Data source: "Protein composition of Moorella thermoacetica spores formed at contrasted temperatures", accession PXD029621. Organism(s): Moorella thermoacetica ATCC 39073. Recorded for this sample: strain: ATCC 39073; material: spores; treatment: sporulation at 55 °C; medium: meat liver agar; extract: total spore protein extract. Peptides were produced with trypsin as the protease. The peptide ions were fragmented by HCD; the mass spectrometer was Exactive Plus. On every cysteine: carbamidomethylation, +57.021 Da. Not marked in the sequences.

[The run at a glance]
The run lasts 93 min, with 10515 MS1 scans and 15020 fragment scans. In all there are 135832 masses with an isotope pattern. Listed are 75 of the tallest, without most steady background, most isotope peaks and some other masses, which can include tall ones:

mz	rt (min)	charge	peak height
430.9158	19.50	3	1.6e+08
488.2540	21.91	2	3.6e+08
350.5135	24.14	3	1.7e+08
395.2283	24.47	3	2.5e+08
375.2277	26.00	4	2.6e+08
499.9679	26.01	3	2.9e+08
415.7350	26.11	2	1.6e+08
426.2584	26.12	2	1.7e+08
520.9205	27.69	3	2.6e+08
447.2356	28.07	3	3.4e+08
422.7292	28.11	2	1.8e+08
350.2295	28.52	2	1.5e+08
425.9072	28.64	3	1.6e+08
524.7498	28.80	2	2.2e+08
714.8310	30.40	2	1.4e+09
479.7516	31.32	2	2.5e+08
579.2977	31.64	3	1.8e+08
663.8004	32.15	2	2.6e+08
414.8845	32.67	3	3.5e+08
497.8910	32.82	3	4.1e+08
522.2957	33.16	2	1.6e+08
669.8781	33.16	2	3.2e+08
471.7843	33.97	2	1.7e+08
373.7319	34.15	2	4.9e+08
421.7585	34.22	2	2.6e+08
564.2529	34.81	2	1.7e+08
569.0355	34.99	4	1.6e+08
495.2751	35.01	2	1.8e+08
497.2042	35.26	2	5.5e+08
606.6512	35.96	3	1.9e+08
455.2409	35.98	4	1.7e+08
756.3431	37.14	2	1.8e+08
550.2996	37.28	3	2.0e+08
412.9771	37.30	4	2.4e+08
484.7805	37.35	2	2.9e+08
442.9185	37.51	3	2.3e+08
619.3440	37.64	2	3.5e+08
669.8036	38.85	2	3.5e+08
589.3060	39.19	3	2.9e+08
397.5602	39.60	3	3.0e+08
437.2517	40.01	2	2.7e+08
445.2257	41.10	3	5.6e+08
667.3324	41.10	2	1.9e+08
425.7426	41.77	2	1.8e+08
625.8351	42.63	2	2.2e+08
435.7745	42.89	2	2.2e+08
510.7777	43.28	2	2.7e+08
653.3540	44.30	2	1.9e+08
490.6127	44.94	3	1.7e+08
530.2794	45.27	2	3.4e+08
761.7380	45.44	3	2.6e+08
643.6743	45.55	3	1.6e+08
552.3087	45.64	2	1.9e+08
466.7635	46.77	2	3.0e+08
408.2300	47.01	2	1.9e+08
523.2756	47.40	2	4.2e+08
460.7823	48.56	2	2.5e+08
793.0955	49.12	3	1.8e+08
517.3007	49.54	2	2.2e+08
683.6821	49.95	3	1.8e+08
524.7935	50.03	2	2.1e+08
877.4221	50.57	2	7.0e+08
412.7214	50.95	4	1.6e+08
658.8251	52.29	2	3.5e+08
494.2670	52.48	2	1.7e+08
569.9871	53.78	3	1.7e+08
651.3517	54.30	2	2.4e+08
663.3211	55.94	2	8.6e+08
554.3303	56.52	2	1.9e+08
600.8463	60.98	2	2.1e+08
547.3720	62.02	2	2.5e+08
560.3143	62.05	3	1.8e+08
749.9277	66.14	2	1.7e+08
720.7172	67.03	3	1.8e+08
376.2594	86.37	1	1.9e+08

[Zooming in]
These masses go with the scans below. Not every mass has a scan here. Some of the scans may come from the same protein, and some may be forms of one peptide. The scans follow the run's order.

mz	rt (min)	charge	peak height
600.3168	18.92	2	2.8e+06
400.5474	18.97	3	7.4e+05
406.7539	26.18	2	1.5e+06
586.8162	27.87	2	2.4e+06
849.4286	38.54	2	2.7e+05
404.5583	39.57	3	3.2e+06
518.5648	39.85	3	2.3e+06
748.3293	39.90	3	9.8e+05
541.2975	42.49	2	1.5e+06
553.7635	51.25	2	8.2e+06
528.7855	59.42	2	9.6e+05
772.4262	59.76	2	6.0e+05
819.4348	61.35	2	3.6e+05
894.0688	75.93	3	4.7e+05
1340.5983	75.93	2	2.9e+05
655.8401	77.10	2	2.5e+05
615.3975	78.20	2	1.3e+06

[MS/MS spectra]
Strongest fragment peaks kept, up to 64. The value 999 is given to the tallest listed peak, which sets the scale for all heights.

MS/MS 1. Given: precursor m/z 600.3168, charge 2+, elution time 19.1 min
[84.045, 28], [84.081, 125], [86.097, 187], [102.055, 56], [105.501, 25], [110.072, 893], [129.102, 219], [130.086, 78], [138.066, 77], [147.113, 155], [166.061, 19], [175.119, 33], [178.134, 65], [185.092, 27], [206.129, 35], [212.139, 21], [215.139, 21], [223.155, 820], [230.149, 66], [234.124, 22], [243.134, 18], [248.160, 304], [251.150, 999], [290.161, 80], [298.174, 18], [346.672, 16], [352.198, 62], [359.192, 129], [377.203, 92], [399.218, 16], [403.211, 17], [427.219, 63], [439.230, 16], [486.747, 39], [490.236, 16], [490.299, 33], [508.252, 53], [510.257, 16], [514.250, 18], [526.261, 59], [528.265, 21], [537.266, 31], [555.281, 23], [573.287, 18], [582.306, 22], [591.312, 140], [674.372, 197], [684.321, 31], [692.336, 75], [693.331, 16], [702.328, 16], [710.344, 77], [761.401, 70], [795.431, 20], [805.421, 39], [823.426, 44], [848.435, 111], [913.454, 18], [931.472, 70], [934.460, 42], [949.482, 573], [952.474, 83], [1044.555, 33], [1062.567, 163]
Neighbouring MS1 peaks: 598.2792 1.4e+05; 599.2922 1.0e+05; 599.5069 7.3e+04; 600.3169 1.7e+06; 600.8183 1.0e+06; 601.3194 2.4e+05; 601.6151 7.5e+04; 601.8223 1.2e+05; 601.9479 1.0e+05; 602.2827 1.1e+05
Marked peaks: 147.113 (y(1) +K), 248.160 (y(2) +T), 377.203 (y(3) +E), 674.372 (y(6) +PSI), 761.401 (y(7) +S), 848.435 (y(8) +S), 949.482 (y(9) +T), 1062.567 (y(10) +L), 251.150 (b(2) +HL), 352.198 (b(3) +T), 439.230 (b(4) +S), 526.261 (b(5) +S), 710.344 (b(7) +PS), 823.426 (b(8) +I), 952.474 (b(9) +E), 129.102 (y(1)-18), 130.086 (y(1)-17), 230.149 (y(2)-18), 359.192 (y(3)-18), 931.472 (y(9)-18), 1044.555 (y(10)-18), 508.252 (b(5)-18), 692.336 (b(7)-18), 346.672 (b(7)-18^2), 805.421 (b(8)-18), 403.211 (b(8)-18^2), 934.460 (b(9)-18), 223.155 (a(2)), 795.431 (a(8)), 591.312 (parent-18^2), 185.092 (int. SP), 215.139 (int. LT), 243.134 (int. IE), 298.174 (int. PSI), 427.219 (int. PSIE), 528.265 (int. PSIET), 84.045 (imm(E-18)), 84.081 (imm(K-17)), 86.097 (imm(L/I)), 102.055 (imm(E)), 110.072 (imm(H))
Best candidate: HLTSSPSIETK 0.99

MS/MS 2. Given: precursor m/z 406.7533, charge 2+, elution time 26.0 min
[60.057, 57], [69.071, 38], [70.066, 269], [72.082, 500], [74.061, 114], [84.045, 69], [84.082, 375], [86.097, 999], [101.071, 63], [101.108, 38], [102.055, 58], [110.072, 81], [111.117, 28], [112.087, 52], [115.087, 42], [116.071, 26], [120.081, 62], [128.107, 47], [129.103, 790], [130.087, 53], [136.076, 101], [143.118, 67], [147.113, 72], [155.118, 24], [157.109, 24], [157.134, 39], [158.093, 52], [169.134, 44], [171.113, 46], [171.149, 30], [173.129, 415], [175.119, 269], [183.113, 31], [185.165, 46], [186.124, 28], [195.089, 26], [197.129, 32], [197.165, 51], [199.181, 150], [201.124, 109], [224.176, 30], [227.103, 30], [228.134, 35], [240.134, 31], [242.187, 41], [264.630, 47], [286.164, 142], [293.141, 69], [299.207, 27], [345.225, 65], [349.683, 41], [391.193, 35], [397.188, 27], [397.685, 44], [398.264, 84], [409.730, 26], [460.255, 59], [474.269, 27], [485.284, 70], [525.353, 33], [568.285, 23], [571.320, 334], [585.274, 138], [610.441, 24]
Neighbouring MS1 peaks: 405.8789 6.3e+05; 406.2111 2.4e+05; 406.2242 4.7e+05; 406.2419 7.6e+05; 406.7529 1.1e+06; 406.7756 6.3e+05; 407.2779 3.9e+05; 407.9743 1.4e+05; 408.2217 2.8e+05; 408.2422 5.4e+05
Marked peaks: 175.119 (y(1) +R), 345.225 (y(3) +LG), 474.269 (y(4) +E), 571.320 (y(5) +P), 286.164 (y(5)^2), 242.187 (b(2) +KL), 157.109 (y(1)-18), 158.093 (y(1)-17), 224.176 (b(2)-18), 101.108 (a(1)), 70.066 (imm(P)), 84.045 (imm(E-18)), 84.082 (imm(K-17)), 86.097 (imm(L/I)), 102.055 (imm(E)), 112.087 (imm(R-17))
Best candidate: KLPELGR 0.98

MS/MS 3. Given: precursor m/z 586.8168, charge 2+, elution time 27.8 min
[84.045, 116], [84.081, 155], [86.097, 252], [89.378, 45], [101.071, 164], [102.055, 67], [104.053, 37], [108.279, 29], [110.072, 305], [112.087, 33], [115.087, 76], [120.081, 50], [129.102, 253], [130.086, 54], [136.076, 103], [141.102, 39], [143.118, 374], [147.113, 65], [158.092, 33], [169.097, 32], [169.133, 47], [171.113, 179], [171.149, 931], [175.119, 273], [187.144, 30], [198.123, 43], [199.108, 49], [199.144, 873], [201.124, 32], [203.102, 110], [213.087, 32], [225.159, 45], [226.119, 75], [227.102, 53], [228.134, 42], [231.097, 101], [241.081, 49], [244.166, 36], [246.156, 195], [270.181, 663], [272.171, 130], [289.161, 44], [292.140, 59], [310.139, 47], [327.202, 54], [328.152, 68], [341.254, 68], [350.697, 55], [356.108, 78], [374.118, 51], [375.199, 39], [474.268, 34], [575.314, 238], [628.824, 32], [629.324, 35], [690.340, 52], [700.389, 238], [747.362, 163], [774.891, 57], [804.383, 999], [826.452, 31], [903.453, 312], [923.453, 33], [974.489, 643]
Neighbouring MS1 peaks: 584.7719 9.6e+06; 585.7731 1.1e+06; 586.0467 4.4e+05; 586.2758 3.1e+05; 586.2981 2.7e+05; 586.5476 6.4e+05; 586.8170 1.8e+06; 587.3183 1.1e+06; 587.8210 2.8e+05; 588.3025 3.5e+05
Marked peaks: 175.119 (y(1) +R), 246.156 (y(2) +A), 375.199 (y(3) +E), 474.268 (y(4) +V), 575.314 (y(5) +T), 690.340 (y(6) +D), 747.362 (y(7) +G), 804.383 (y(8) +G), 903.453 (y(9) +V), 974.489 (y(10) +A), 199.144 (b(2) +VV), 270.181 (b(3) +A), 158.092 (y(1)-17), 171.149 (a(2)), 143.118 (int. VA-28), 171.113 (int. VA), 201.124 (int. TV), 228.134 (int. AVG), 327.202 (int. VAVG), 84.045 (imm(E-18)), 102.055 (imm(E)), 112.087 (imm(R-17))
Best candidate: VVAVGGDTVEAR 0.99

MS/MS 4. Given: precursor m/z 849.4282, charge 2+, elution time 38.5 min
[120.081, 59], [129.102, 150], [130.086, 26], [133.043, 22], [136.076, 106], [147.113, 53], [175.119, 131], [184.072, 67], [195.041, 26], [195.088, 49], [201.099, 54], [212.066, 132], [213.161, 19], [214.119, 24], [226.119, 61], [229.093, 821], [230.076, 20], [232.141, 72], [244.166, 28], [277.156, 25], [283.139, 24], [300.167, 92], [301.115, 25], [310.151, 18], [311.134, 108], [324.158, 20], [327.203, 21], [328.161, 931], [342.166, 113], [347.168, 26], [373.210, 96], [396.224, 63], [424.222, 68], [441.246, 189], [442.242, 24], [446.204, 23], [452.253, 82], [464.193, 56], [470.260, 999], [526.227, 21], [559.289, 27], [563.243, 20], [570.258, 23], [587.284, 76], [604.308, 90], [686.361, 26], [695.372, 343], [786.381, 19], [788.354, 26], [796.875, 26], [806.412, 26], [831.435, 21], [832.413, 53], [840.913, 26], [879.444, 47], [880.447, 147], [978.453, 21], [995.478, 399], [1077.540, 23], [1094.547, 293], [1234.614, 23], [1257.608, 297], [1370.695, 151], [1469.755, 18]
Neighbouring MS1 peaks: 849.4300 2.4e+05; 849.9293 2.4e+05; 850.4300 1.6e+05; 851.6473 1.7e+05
Marked peaks: 147.113 (y(1) +K), 373.210 (y(3) +PE), 470.260 (y(4) +P), 695.372 (y(6) +PQ), 880.447 (y(8) +GQ), 995.478 (y(9) +N[Deamidated]), 1094.547 (y(10) +V), 1257.608 (y(11) +Y), 1370.695 (y(12) +L), 1469.755 (y(13) +V), 229.093 (b(2) +NN), 328.161 (b(3) +V), 441.246 (b(4) +L), 604.308 (b(5) +Y), 129.102 (y(1)-18), 130.086 (y(1)-17), 452.253 (y(4)-18), 978.453 (y(9)-17), 212.066 (b(2)-17), 310.151 (b(3)-18), 311.134 (b(3)-17), 424.222 (b(4)-17), 587.284 (b(5)-17), 201.099 (a(2)), 300.167 (a(3)), 840.913 (parent-17^2), 213.161 (int. VL), 214.119 (int. NV), 226.119 (int. QP), 277.156 (int. LY), 283.139 (int. GQP), 301.115 (int. N[Deamidated]GQ), 324.158 (int. PPE), 327.203 (int. NVL), 136.076 (imm(Y))
Best candidate: NNVLYVN[Deamidated]GQPQPPEK 0.99

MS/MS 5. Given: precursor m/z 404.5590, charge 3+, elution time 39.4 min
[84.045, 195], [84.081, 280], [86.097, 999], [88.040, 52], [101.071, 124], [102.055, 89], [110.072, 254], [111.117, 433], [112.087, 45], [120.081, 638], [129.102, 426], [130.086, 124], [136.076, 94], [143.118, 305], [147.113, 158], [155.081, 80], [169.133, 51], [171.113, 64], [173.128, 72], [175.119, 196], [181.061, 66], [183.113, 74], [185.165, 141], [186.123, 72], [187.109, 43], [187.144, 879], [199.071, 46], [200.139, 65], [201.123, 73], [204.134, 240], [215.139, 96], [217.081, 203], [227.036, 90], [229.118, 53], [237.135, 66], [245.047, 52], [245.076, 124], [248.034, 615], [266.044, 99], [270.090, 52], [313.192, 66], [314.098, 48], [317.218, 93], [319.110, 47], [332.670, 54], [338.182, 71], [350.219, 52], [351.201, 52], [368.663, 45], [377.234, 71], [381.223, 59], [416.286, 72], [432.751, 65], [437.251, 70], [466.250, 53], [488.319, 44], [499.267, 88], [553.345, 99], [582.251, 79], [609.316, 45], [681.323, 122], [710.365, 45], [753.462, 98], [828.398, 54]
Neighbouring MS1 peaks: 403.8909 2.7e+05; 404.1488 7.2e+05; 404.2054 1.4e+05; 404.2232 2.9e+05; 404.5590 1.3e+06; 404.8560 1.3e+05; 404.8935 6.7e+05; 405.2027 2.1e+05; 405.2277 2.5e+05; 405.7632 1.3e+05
Marked peaks: 147.113 (y(1) +K), 204.134 (y(2) +G), 317.218 (y(3) +I), 416.286 (y(4) +V), 553.345 (y(5) +H), 753.462 (y(7) +SL), 377.234 (y(7)^2), 499.267 (y(9)^2 +DE), 215.139 (b(2) +TL), 129.102 (y(1)-18), 130.086 (y(1)-17), 186.123 (y(2)-18), 187.109 (y(2)-17), 432.751 (y(8)-18^2), 187.144 (a(2)), 338.182 (int. SLH), 350.219 (int. LHV), 437.251 (int. SLHV), 84.045 (imm(E-18)), 84.081 (imm(K-17)), 86.097 (imm(L/I)), 88.040 (imm(D)), 102.055 (imm(E)), 110.072 (imm(H))
Best candidate: TLDESLHVIGK 0.99

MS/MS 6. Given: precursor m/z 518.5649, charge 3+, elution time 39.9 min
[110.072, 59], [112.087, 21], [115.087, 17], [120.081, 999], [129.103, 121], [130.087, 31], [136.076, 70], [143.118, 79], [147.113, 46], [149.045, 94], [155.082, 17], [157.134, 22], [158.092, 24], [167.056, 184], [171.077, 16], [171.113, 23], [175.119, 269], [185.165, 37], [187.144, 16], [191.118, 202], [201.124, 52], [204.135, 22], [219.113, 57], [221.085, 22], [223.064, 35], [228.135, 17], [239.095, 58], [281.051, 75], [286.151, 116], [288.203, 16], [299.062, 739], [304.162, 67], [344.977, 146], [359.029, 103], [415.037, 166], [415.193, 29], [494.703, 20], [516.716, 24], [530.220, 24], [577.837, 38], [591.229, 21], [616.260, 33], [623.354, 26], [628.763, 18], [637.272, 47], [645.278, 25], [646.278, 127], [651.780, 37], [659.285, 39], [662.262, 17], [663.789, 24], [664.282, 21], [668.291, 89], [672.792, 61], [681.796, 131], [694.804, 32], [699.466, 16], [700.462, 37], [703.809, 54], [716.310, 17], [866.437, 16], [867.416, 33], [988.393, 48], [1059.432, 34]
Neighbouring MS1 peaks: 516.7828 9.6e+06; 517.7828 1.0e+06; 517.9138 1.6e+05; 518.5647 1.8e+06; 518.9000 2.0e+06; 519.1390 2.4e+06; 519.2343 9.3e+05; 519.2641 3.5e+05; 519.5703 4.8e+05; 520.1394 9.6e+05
Marked peaks: none
Best candidate: unknown

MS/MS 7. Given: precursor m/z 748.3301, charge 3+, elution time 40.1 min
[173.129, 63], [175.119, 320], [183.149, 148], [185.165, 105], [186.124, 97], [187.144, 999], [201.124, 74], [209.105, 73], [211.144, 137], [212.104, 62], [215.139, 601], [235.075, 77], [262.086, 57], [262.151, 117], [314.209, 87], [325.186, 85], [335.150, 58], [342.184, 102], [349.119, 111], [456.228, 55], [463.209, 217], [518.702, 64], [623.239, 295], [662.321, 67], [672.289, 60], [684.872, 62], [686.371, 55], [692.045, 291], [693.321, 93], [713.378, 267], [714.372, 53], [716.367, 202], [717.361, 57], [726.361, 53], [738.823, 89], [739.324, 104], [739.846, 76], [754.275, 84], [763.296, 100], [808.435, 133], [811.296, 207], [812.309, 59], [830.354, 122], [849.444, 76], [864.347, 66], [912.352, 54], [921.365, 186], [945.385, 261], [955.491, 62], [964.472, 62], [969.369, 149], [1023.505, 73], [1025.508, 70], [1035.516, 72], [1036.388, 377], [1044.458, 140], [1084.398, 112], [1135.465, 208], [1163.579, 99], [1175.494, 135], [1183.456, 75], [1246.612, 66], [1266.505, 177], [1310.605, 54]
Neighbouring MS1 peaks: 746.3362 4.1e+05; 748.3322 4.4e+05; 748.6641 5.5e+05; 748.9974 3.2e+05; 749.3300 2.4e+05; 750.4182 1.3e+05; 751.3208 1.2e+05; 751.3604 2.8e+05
Marked peaks: none
Best candidate: unassigned

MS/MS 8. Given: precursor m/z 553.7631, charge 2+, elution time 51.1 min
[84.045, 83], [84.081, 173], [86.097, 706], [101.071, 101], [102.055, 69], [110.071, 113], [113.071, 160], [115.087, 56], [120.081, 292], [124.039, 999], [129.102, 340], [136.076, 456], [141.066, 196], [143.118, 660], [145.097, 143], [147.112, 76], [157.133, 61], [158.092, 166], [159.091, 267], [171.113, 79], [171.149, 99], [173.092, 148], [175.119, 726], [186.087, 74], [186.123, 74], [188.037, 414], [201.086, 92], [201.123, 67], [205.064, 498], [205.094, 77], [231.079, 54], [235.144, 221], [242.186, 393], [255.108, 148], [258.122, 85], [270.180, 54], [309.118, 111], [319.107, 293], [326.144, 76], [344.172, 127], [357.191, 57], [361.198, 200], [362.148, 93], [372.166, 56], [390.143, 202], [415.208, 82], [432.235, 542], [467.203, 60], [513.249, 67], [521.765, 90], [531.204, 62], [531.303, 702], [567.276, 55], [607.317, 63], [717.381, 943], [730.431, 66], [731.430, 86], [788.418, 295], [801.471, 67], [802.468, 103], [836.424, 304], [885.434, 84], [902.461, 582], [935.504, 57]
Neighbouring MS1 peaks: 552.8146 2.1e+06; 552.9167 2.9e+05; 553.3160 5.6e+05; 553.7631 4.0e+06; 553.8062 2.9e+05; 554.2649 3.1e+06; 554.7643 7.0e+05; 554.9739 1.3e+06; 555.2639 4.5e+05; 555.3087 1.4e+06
Marked peaks: none
Best candidate: not identified

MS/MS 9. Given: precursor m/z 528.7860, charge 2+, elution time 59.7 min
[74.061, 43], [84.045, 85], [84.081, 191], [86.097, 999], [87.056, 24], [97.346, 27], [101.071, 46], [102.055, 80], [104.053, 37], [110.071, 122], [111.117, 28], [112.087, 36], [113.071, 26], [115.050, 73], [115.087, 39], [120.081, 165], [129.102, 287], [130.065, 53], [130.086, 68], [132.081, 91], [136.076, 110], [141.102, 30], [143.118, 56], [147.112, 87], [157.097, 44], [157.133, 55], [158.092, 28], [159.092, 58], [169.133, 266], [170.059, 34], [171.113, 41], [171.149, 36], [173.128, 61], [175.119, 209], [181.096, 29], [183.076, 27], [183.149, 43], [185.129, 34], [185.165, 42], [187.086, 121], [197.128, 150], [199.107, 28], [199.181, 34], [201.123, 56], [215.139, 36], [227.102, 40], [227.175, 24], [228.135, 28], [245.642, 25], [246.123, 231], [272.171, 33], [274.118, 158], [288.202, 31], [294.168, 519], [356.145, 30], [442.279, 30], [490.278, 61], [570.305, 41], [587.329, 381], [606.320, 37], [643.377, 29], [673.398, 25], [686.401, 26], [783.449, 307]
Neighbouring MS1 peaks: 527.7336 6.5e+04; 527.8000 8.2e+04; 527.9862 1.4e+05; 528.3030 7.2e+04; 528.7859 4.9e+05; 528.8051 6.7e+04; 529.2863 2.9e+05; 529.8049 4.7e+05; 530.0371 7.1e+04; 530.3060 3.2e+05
Marked peaks: 175.119 (y(1) +R), 490.278 (y(4) +PAF), 245.642 (y(4)^2), 587.329 (y(5) +P), 294.168 (y(5)^2), 686.401 (y(6) +V), 783.449 (y(7) +P), 274.118 (b(2) +SW), 158.092 (y(1)-17), 570.305 (y(5)-17), 246.123 (a(2)), 112.087 (imm(R-17)), 120.081 (imm(F)), 159.092 (imm(W))
Best candidate: SWPVPPAFR 0.99

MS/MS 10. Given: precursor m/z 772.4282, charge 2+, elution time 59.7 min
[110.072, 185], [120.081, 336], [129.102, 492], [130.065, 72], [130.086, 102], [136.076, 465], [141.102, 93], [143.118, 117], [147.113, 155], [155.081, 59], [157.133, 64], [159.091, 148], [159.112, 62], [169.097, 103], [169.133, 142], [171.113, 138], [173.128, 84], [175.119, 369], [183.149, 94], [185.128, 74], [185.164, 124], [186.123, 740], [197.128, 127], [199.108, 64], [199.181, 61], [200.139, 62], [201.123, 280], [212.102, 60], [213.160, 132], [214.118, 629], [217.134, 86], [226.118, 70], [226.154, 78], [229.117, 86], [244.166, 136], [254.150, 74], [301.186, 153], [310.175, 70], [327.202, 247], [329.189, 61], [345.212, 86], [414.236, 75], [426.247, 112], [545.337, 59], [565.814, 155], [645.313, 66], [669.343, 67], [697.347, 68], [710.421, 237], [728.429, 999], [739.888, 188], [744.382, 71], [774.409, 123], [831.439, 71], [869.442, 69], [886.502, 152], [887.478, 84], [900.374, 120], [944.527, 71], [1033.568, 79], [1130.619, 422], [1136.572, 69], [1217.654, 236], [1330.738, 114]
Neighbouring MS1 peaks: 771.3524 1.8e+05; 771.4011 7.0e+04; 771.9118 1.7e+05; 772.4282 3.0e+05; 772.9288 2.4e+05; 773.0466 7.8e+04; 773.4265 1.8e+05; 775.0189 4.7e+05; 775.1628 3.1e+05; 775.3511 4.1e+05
Marked peaks: 147.113 (y(1) +K), 244.166 (y(2) +P), 345.212 (y(3) +T), 886.502 (y(9)), 1033.568 (y(10) +F), 1130.619 (y(11) +P), 565.814 (y(11)^2), 1217.654 (y(12) +S), 1330.738 (y(13) +L), 214.118 (b(2) +NV), 327.202 (b(3) +L), 414.236 (b(4) +S), 129.102 (y(1)-18), 130.086 (y(1)-17), 226.154 (y(2)-18), 310.175 (b(3)-17), 186.123 (a(2)), 120.081 (imm(F))
Best candidate: NVLSPFGGNLTVTPK 0.99

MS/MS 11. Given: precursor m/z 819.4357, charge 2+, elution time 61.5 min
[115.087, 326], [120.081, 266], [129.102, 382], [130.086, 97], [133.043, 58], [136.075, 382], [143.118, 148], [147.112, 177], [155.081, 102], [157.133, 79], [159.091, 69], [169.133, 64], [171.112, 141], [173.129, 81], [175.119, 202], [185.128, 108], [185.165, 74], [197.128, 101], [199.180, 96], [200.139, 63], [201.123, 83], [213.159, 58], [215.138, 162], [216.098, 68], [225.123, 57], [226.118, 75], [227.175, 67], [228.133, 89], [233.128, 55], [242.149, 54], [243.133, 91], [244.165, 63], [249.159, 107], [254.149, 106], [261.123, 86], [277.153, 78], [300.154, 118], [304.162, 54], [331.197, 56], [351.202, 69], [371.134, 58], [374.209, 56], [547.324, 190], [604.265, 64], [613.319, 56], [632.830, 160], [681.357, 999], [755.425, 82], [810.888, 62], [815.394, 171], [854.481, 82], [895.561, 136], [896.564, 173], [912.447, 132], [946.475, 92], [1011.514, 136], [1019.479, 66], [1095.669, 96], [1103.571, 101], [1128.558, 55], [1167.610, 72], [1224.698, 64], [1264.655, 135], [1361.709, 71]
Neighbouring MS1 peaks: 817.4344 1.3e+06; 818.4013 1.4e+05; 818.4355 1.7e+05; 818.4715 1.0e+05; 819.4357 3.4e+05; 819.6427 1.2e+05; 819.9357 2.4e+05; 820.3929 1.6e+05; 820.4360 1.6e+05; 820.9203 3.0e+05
Marked peaks: 147.112 (y(1) +K), 547.324 (y(5)), 912.447 (y(8) +YSD), 1011.514 (y(9) +V), 1167.610 (y(11) +GV), 1264.655 (y(12) +P), 632.830 (y(12)^2), 1361.709 (y(13) +P), 681.357 (y(13)^2), 277.153 (b(2) +YL), 374.209 (b(3) +P), 129.102 (y(1)-18), 130.086 (y(1)-17), 249.159 (a(2)), 254.149 (int. PGV), 351.202 (int. PPGV), 120.081 (imm(F)), 136.075 (imm(Y))
Best candidate: YLPPGVVYSDFGPVK 0.99
Another precursor seems to contribute: ELGLEAQPQILLSPK/2 at m/z 818.47, with 243.133 (b(2)), 244.165 (y(2)), 300.154 (b(3)), 331.197 (y(3)), 613.319 (b(6)), 895.561 (y(8))

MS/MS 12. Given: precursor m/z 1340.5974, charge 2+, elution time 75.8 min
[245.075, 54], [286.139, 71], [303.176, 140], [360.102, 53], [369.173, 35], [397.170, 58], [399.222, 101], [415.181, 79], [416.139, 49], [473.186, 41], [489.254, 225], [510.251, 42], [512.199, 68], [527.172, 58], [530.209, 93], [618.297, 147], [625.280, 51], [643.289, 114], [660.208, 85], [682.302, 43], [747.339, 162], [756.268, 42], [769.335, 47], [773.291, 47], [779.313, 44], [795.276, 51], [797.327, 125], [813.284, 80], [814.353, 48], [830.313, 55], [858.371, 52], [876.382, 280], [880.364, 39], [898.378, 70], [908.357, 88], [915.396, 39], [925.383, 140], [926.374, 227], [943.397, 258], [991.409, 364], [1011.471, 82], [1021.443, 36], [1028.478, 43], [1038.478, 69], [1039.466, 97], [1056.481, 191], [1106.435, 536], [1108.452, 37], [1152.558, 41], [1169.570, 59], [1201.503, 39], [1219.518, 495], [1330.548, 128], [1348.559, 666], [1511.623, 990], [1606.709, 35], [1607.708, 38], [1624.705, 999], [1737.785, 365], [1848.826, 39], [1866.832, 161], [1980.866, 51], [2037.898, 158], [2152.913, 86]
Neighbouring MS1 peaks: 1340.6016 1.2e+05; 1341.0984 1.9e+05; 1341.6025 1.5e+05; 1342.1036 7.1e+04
Marked peaks: 303.176 (y(2) +QR), 489.254 (y(3) +W), 618.297 (y(4) +E), 747.339 (y(5) +E), 876.382 (y(6) +E), 991.409 (y(7) +D), 1106.435 (y(8) +D), 1219.518 (y(9) +I), 1348.559 (y(10) +E), 1511.623 (y(11) +Y), 1624.705 (y(12) +L), 1737.785 (y(13) +I), 1866.832 (y(14) +E), 1980.866 (y(15) +N), 2037.898 (y(16) +G), 2152.913 (y(17) +D), 399.222 (b(4)), 643.289 (b(6) +ED), 814.353 (b(8) +GN), 943.397 (b(9) +E), 1056.481 (b(10) +I), 1169.570 (b(11) +L), 858.371 (y(6)-18), 1201.503 (y(9)-18), 1330.548 (y(10)-18), 1606.709 (y(12)-18), 1848.826 (y(14)-18), 510.251 (b(5)-18), 625.280 (b(6)-18), 682.302 (b(7)-18), 797.327 (b(8)-17), 925.383 (b(9)-18), 926.374 (b(9)-17), 1038.478 (b(10)-18), 915.396 (a(9)), 1028.478 (a(10)), 245.075 (int. DE), 286.139 (int. GLD), 360.102 (int. DED), 415.181 (int. GLDE), 416.139 (int. EDGN), 473.186 (int. LDED), 1607.708 (y(12)-18+i)
Best candidate: IGLDEDGNEILYEIDDEEEWQR 0.99

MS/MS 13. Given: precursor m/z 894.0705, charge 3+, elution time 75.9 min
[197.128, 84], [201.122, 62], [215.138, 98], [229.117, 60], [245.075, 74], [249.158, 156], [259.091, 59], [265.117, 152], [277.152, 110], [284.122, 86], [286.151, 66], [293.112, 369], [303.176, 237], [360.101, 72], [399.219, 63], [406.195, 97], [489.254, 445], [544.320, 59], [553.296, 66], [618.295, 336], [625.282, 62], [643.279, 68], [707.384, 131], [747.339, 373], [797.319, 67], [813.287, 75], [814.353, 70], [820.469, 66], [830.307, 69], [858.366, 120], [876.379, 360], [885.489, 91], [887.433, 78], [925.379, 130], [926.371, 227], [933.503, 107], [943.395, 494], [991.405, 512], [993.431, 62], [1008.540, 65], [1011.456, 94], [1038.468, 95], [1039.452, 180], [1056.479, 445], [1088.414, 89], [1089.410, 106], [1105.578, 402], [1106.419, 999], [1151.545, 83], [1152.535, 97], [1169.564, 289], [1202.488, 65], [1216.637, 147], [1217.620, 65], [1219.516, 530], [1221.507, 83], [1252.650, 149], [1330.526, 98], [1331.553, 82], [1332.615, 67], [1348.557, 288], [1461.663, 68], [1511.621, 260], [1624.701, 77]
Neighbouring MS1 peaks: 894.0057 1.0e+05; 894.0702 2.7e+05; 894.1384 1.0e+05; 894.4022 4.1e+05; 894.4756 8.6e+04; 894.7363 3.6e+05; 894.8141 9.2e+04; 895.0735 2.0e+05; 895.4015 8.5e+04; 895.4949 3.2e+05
The same neutral mass as scan 12, in a different charge state and at about the same time. Shared peaks include that scan's y(4), y(5), y(6), y(7), y(9), y(10), y(11) and y(12).
Marked peaks: 303.176 (y(2) +QR), 489.254 (y(3) +W), 618.295 (y(4) +E), 747.339 (y(5) +E), 876.379 (y(6) +E), 991.405 (y(7) +D), 1219.516 (y(9) +ID), 1348.557 (y(10) +E), 1511.621 (y(11) +Y), 1624.701 (y(12) +L), 399.219 (b(4)), 814.353 (b(8)), 943.395 (b(9) +E), 1056.479 (b(10) +I), 1169.564 (b(11) +L), 1332.615 (b(12) +Y), 1461.663 (b(13) +E), 286.151 (y(2)-17), 858.366 (y(6)-18), 1088.414 (y(8)-18), 1089.410 (y(8)-17), 1202.488 (y(9)-17), 625.282 (b(6)-18), 797.319 (b(8)-17), 925.379 (b(9)-18), 926.371 (b(9)-17), 1038.468 (b(10)-18), 1039.452 (b(10)-17), 1151.545 (b(11)-18), 1152.535 (b(11)-17), 201.122 (int. LD-28), 229.117 (int. LD), 245.075 (int. DE), 249.158 (int. LY-28), 259.091 (int. EE), 265.117 (int. YE-28), 277.152 (int. LY), 293.112 (int. YE), 360.101 (int. DED), 406.195 (int. LYE)
Best candidate: IGLDEDGNEILYEIDDEEEWQR 0.99

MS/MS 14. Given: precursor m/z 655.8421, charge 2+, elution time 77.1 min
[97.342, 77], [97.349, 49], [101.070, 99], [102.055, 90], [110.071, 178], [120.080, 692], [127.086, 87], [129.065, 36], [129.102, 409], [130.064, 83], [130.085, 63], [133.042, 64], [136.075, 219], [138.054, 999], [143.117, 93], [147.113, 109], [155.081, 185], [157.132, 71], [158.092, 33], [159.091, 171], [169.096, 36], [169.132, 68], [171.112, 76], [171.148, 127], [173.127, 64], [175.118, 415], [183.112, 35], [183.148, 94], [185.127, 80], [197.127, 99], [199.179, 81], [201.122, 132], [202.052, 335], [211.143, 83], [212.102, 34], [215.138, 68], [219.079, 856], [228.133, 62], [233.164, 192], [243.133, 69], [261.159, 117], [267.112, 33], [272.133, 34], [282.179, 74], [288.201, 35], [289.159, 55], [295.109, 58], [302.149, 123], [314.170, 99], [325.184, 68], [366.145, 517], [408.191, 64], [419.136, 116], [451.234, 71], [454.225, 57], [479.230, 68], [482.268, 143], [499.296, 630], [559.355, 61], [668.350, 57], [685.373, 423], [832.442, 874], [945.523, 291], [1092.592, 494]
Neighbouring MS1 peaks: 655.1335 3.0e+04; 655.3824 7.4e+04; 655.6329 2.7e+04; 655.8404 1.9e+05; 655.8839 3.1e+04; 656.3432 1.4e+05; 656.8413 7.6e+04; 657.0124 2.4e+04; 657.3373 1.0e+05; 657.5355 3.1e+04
Marked peaks: 175.118 (y(1) +R), 289.159 (y(2) +N), 499.296 (y(4) +PL), 685.373 (y(5) +W), 832.442 (y(6) +F), 945.523 (y(7) +I), 1092.592 (y(8) +F), 219.079 (b(2) +AM[Oxidation]), 366.145 (b(3) +F), 479.230 (b(4) +I), 158.092 (y(1)-17), 272.133 (y(2)-17), 482.268 (y(4)-17), 668.350 (y(5)-17), 155.081 (b(2)-64), 302.149 (b(3)-64), 451.234 (a(4)), 183.148 (int. PL-28), 211.143 (int. PL), 228.133 (int. LN), 233.164 (int. FI-28), 261.159 (int. FI), 267.112 (int. M[Oxidation]F-28), 295.109 (int. M[Oxidation]F), 325.184 (int. PLN), 408.191 (int. M[Oxidation]FI), 120.080 (imm(F)), 159.091 (imm(W))
Best candidate: AM[Oxidation]FIFWPLNR 0.99

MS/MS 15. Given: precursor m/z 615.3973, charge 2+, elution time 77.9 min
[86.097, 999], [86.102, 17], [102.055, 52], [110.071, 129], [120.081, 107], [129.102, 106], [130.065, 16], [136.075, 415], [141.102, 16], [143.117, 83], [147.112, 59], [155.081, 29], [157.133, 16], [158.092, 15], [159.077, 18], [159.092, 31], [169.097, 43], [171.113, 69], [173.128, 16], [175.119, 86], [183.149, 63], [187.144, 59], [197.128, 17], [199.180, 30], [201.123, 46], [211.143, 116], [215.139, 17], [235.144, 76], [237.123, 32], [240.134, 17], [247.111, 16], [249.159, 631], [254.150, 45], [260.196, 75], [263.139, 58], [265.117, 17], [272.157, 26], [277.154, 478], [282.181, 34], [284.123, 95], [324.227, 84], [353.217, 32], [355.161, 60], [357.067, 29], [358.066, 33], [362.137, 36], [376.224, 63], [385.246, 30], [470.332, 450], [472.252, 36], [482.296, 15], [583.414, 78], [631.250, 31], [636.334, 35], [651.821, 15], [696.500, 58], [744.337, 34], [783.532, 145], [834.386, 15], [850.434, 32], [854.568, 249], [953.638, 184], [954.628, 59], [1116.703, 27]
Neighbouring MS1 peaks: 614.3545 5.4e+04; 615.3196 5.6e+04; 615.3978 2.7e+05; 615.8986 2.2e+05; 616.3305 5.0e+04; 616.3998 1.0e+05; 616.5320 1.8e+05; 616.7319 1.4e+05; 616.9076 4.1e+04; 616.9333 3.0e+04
Marked peaks: 147.112 (y(1) +K), 260.196 (y(2) +L), 470.332 (y(4) +PL), 583.414 (y(5) +L), 696.500 (y(6) +I), 783.532 (y(7) +S), 854.568 (y(8) +A), 953.638 (y(9) +V), 1116.703 (y(10) +Y), 277.154 (b(2) +IY), 376.224 (b(3) +V), 129.102 (y(1)-18), 249.159 (a(2)), 143.117 (int. VA-28), 159.077 (int. AS), 171.113 (int. VA), 173.128 (int. SI-28), 183.149 (int. LP-28), 201.123 (int. SI), 211.143 (int. LP), 235.144 (int. YV-28), 254.150 (int. ASI-18), 263.139 (int. YV), 272.157 (int. ASI), 324.227 (int. ILP), 385.246 (int. ASIL), 86.097 (imm(L/I)), 136.075 (imm(Y))
Best candidate: IYVASILPLLK 0.99

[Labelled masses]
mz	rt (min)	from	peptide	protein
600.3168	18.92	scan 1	HLTSSPSIETK	Uncharacterized protein (Q2RHI7)
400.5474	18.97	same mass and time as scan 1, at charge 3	HLTSSPSIETK	Uncharacterized protein (Q2RHI7)
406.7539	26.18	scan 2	KLPELGR	purM
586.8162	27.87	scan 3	VVAVGGDTVEAR	Signal peptidase I (Q2RJV2)
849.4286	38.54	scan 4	NNVLYVN[Deamidated]GQPQPPEK	Signal peptidase I (Q2RJV2)
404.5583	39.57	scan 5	TLDESLHVIGK	Uncharacterized protein (Q2RHI7)
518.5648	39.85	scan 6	unknown	-
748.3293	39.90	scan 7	unknown	-
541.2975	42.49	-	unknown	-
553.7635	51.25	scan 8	unknown	-
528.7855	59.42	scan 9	SWPVPPAFR	purM
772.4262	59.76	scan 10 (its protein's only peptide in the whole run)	NVLSPFGGNLTVTPK	gpr (rests on one peptide)
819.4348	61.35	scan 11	YLPPGVVYSDFGPVK	Signal peptidase I (Q2RJV2)
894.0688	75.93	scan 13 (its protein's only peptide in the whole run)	IGLDEDGNEILYEIDDEEEWQR	Uncharacterized protein (Q2RHZ8) (rests on one peptide)
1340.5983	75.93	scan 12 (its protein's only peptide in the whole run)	IGLDEDGNEILYEIDDEEEWQR	Uncharacterized protein (Q2RHZ8) (rests on one peptide)
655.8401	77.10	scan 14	AM[Oxidation]FIFWPLNR	Signal peptidase I (Q2RJV2)
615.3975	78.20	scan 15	IYVASILPLLK	purM

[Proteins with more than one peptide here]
- Scans 1 and 5: 2 peptides of Uncharacterized protein (Moth_1802, Q2RHI7). These scans cover residues 103-113 and 199-209 of its 350 residues.
- Scans 2, 9 and 15: 3 peptides of Phosphoribosylformylglycinamidine cyclo-ligase (purM, Q2RGU7). These scans cover residues 213-219, 231-241 and 276-284 of its 350 residues.
- Scans 3, 4, 11 and 14: 4 peptides of Signal peptidase I (Moth_0972, Q2RJV2). These scans cover residues 95-136 and 170-179 of its 184 residues.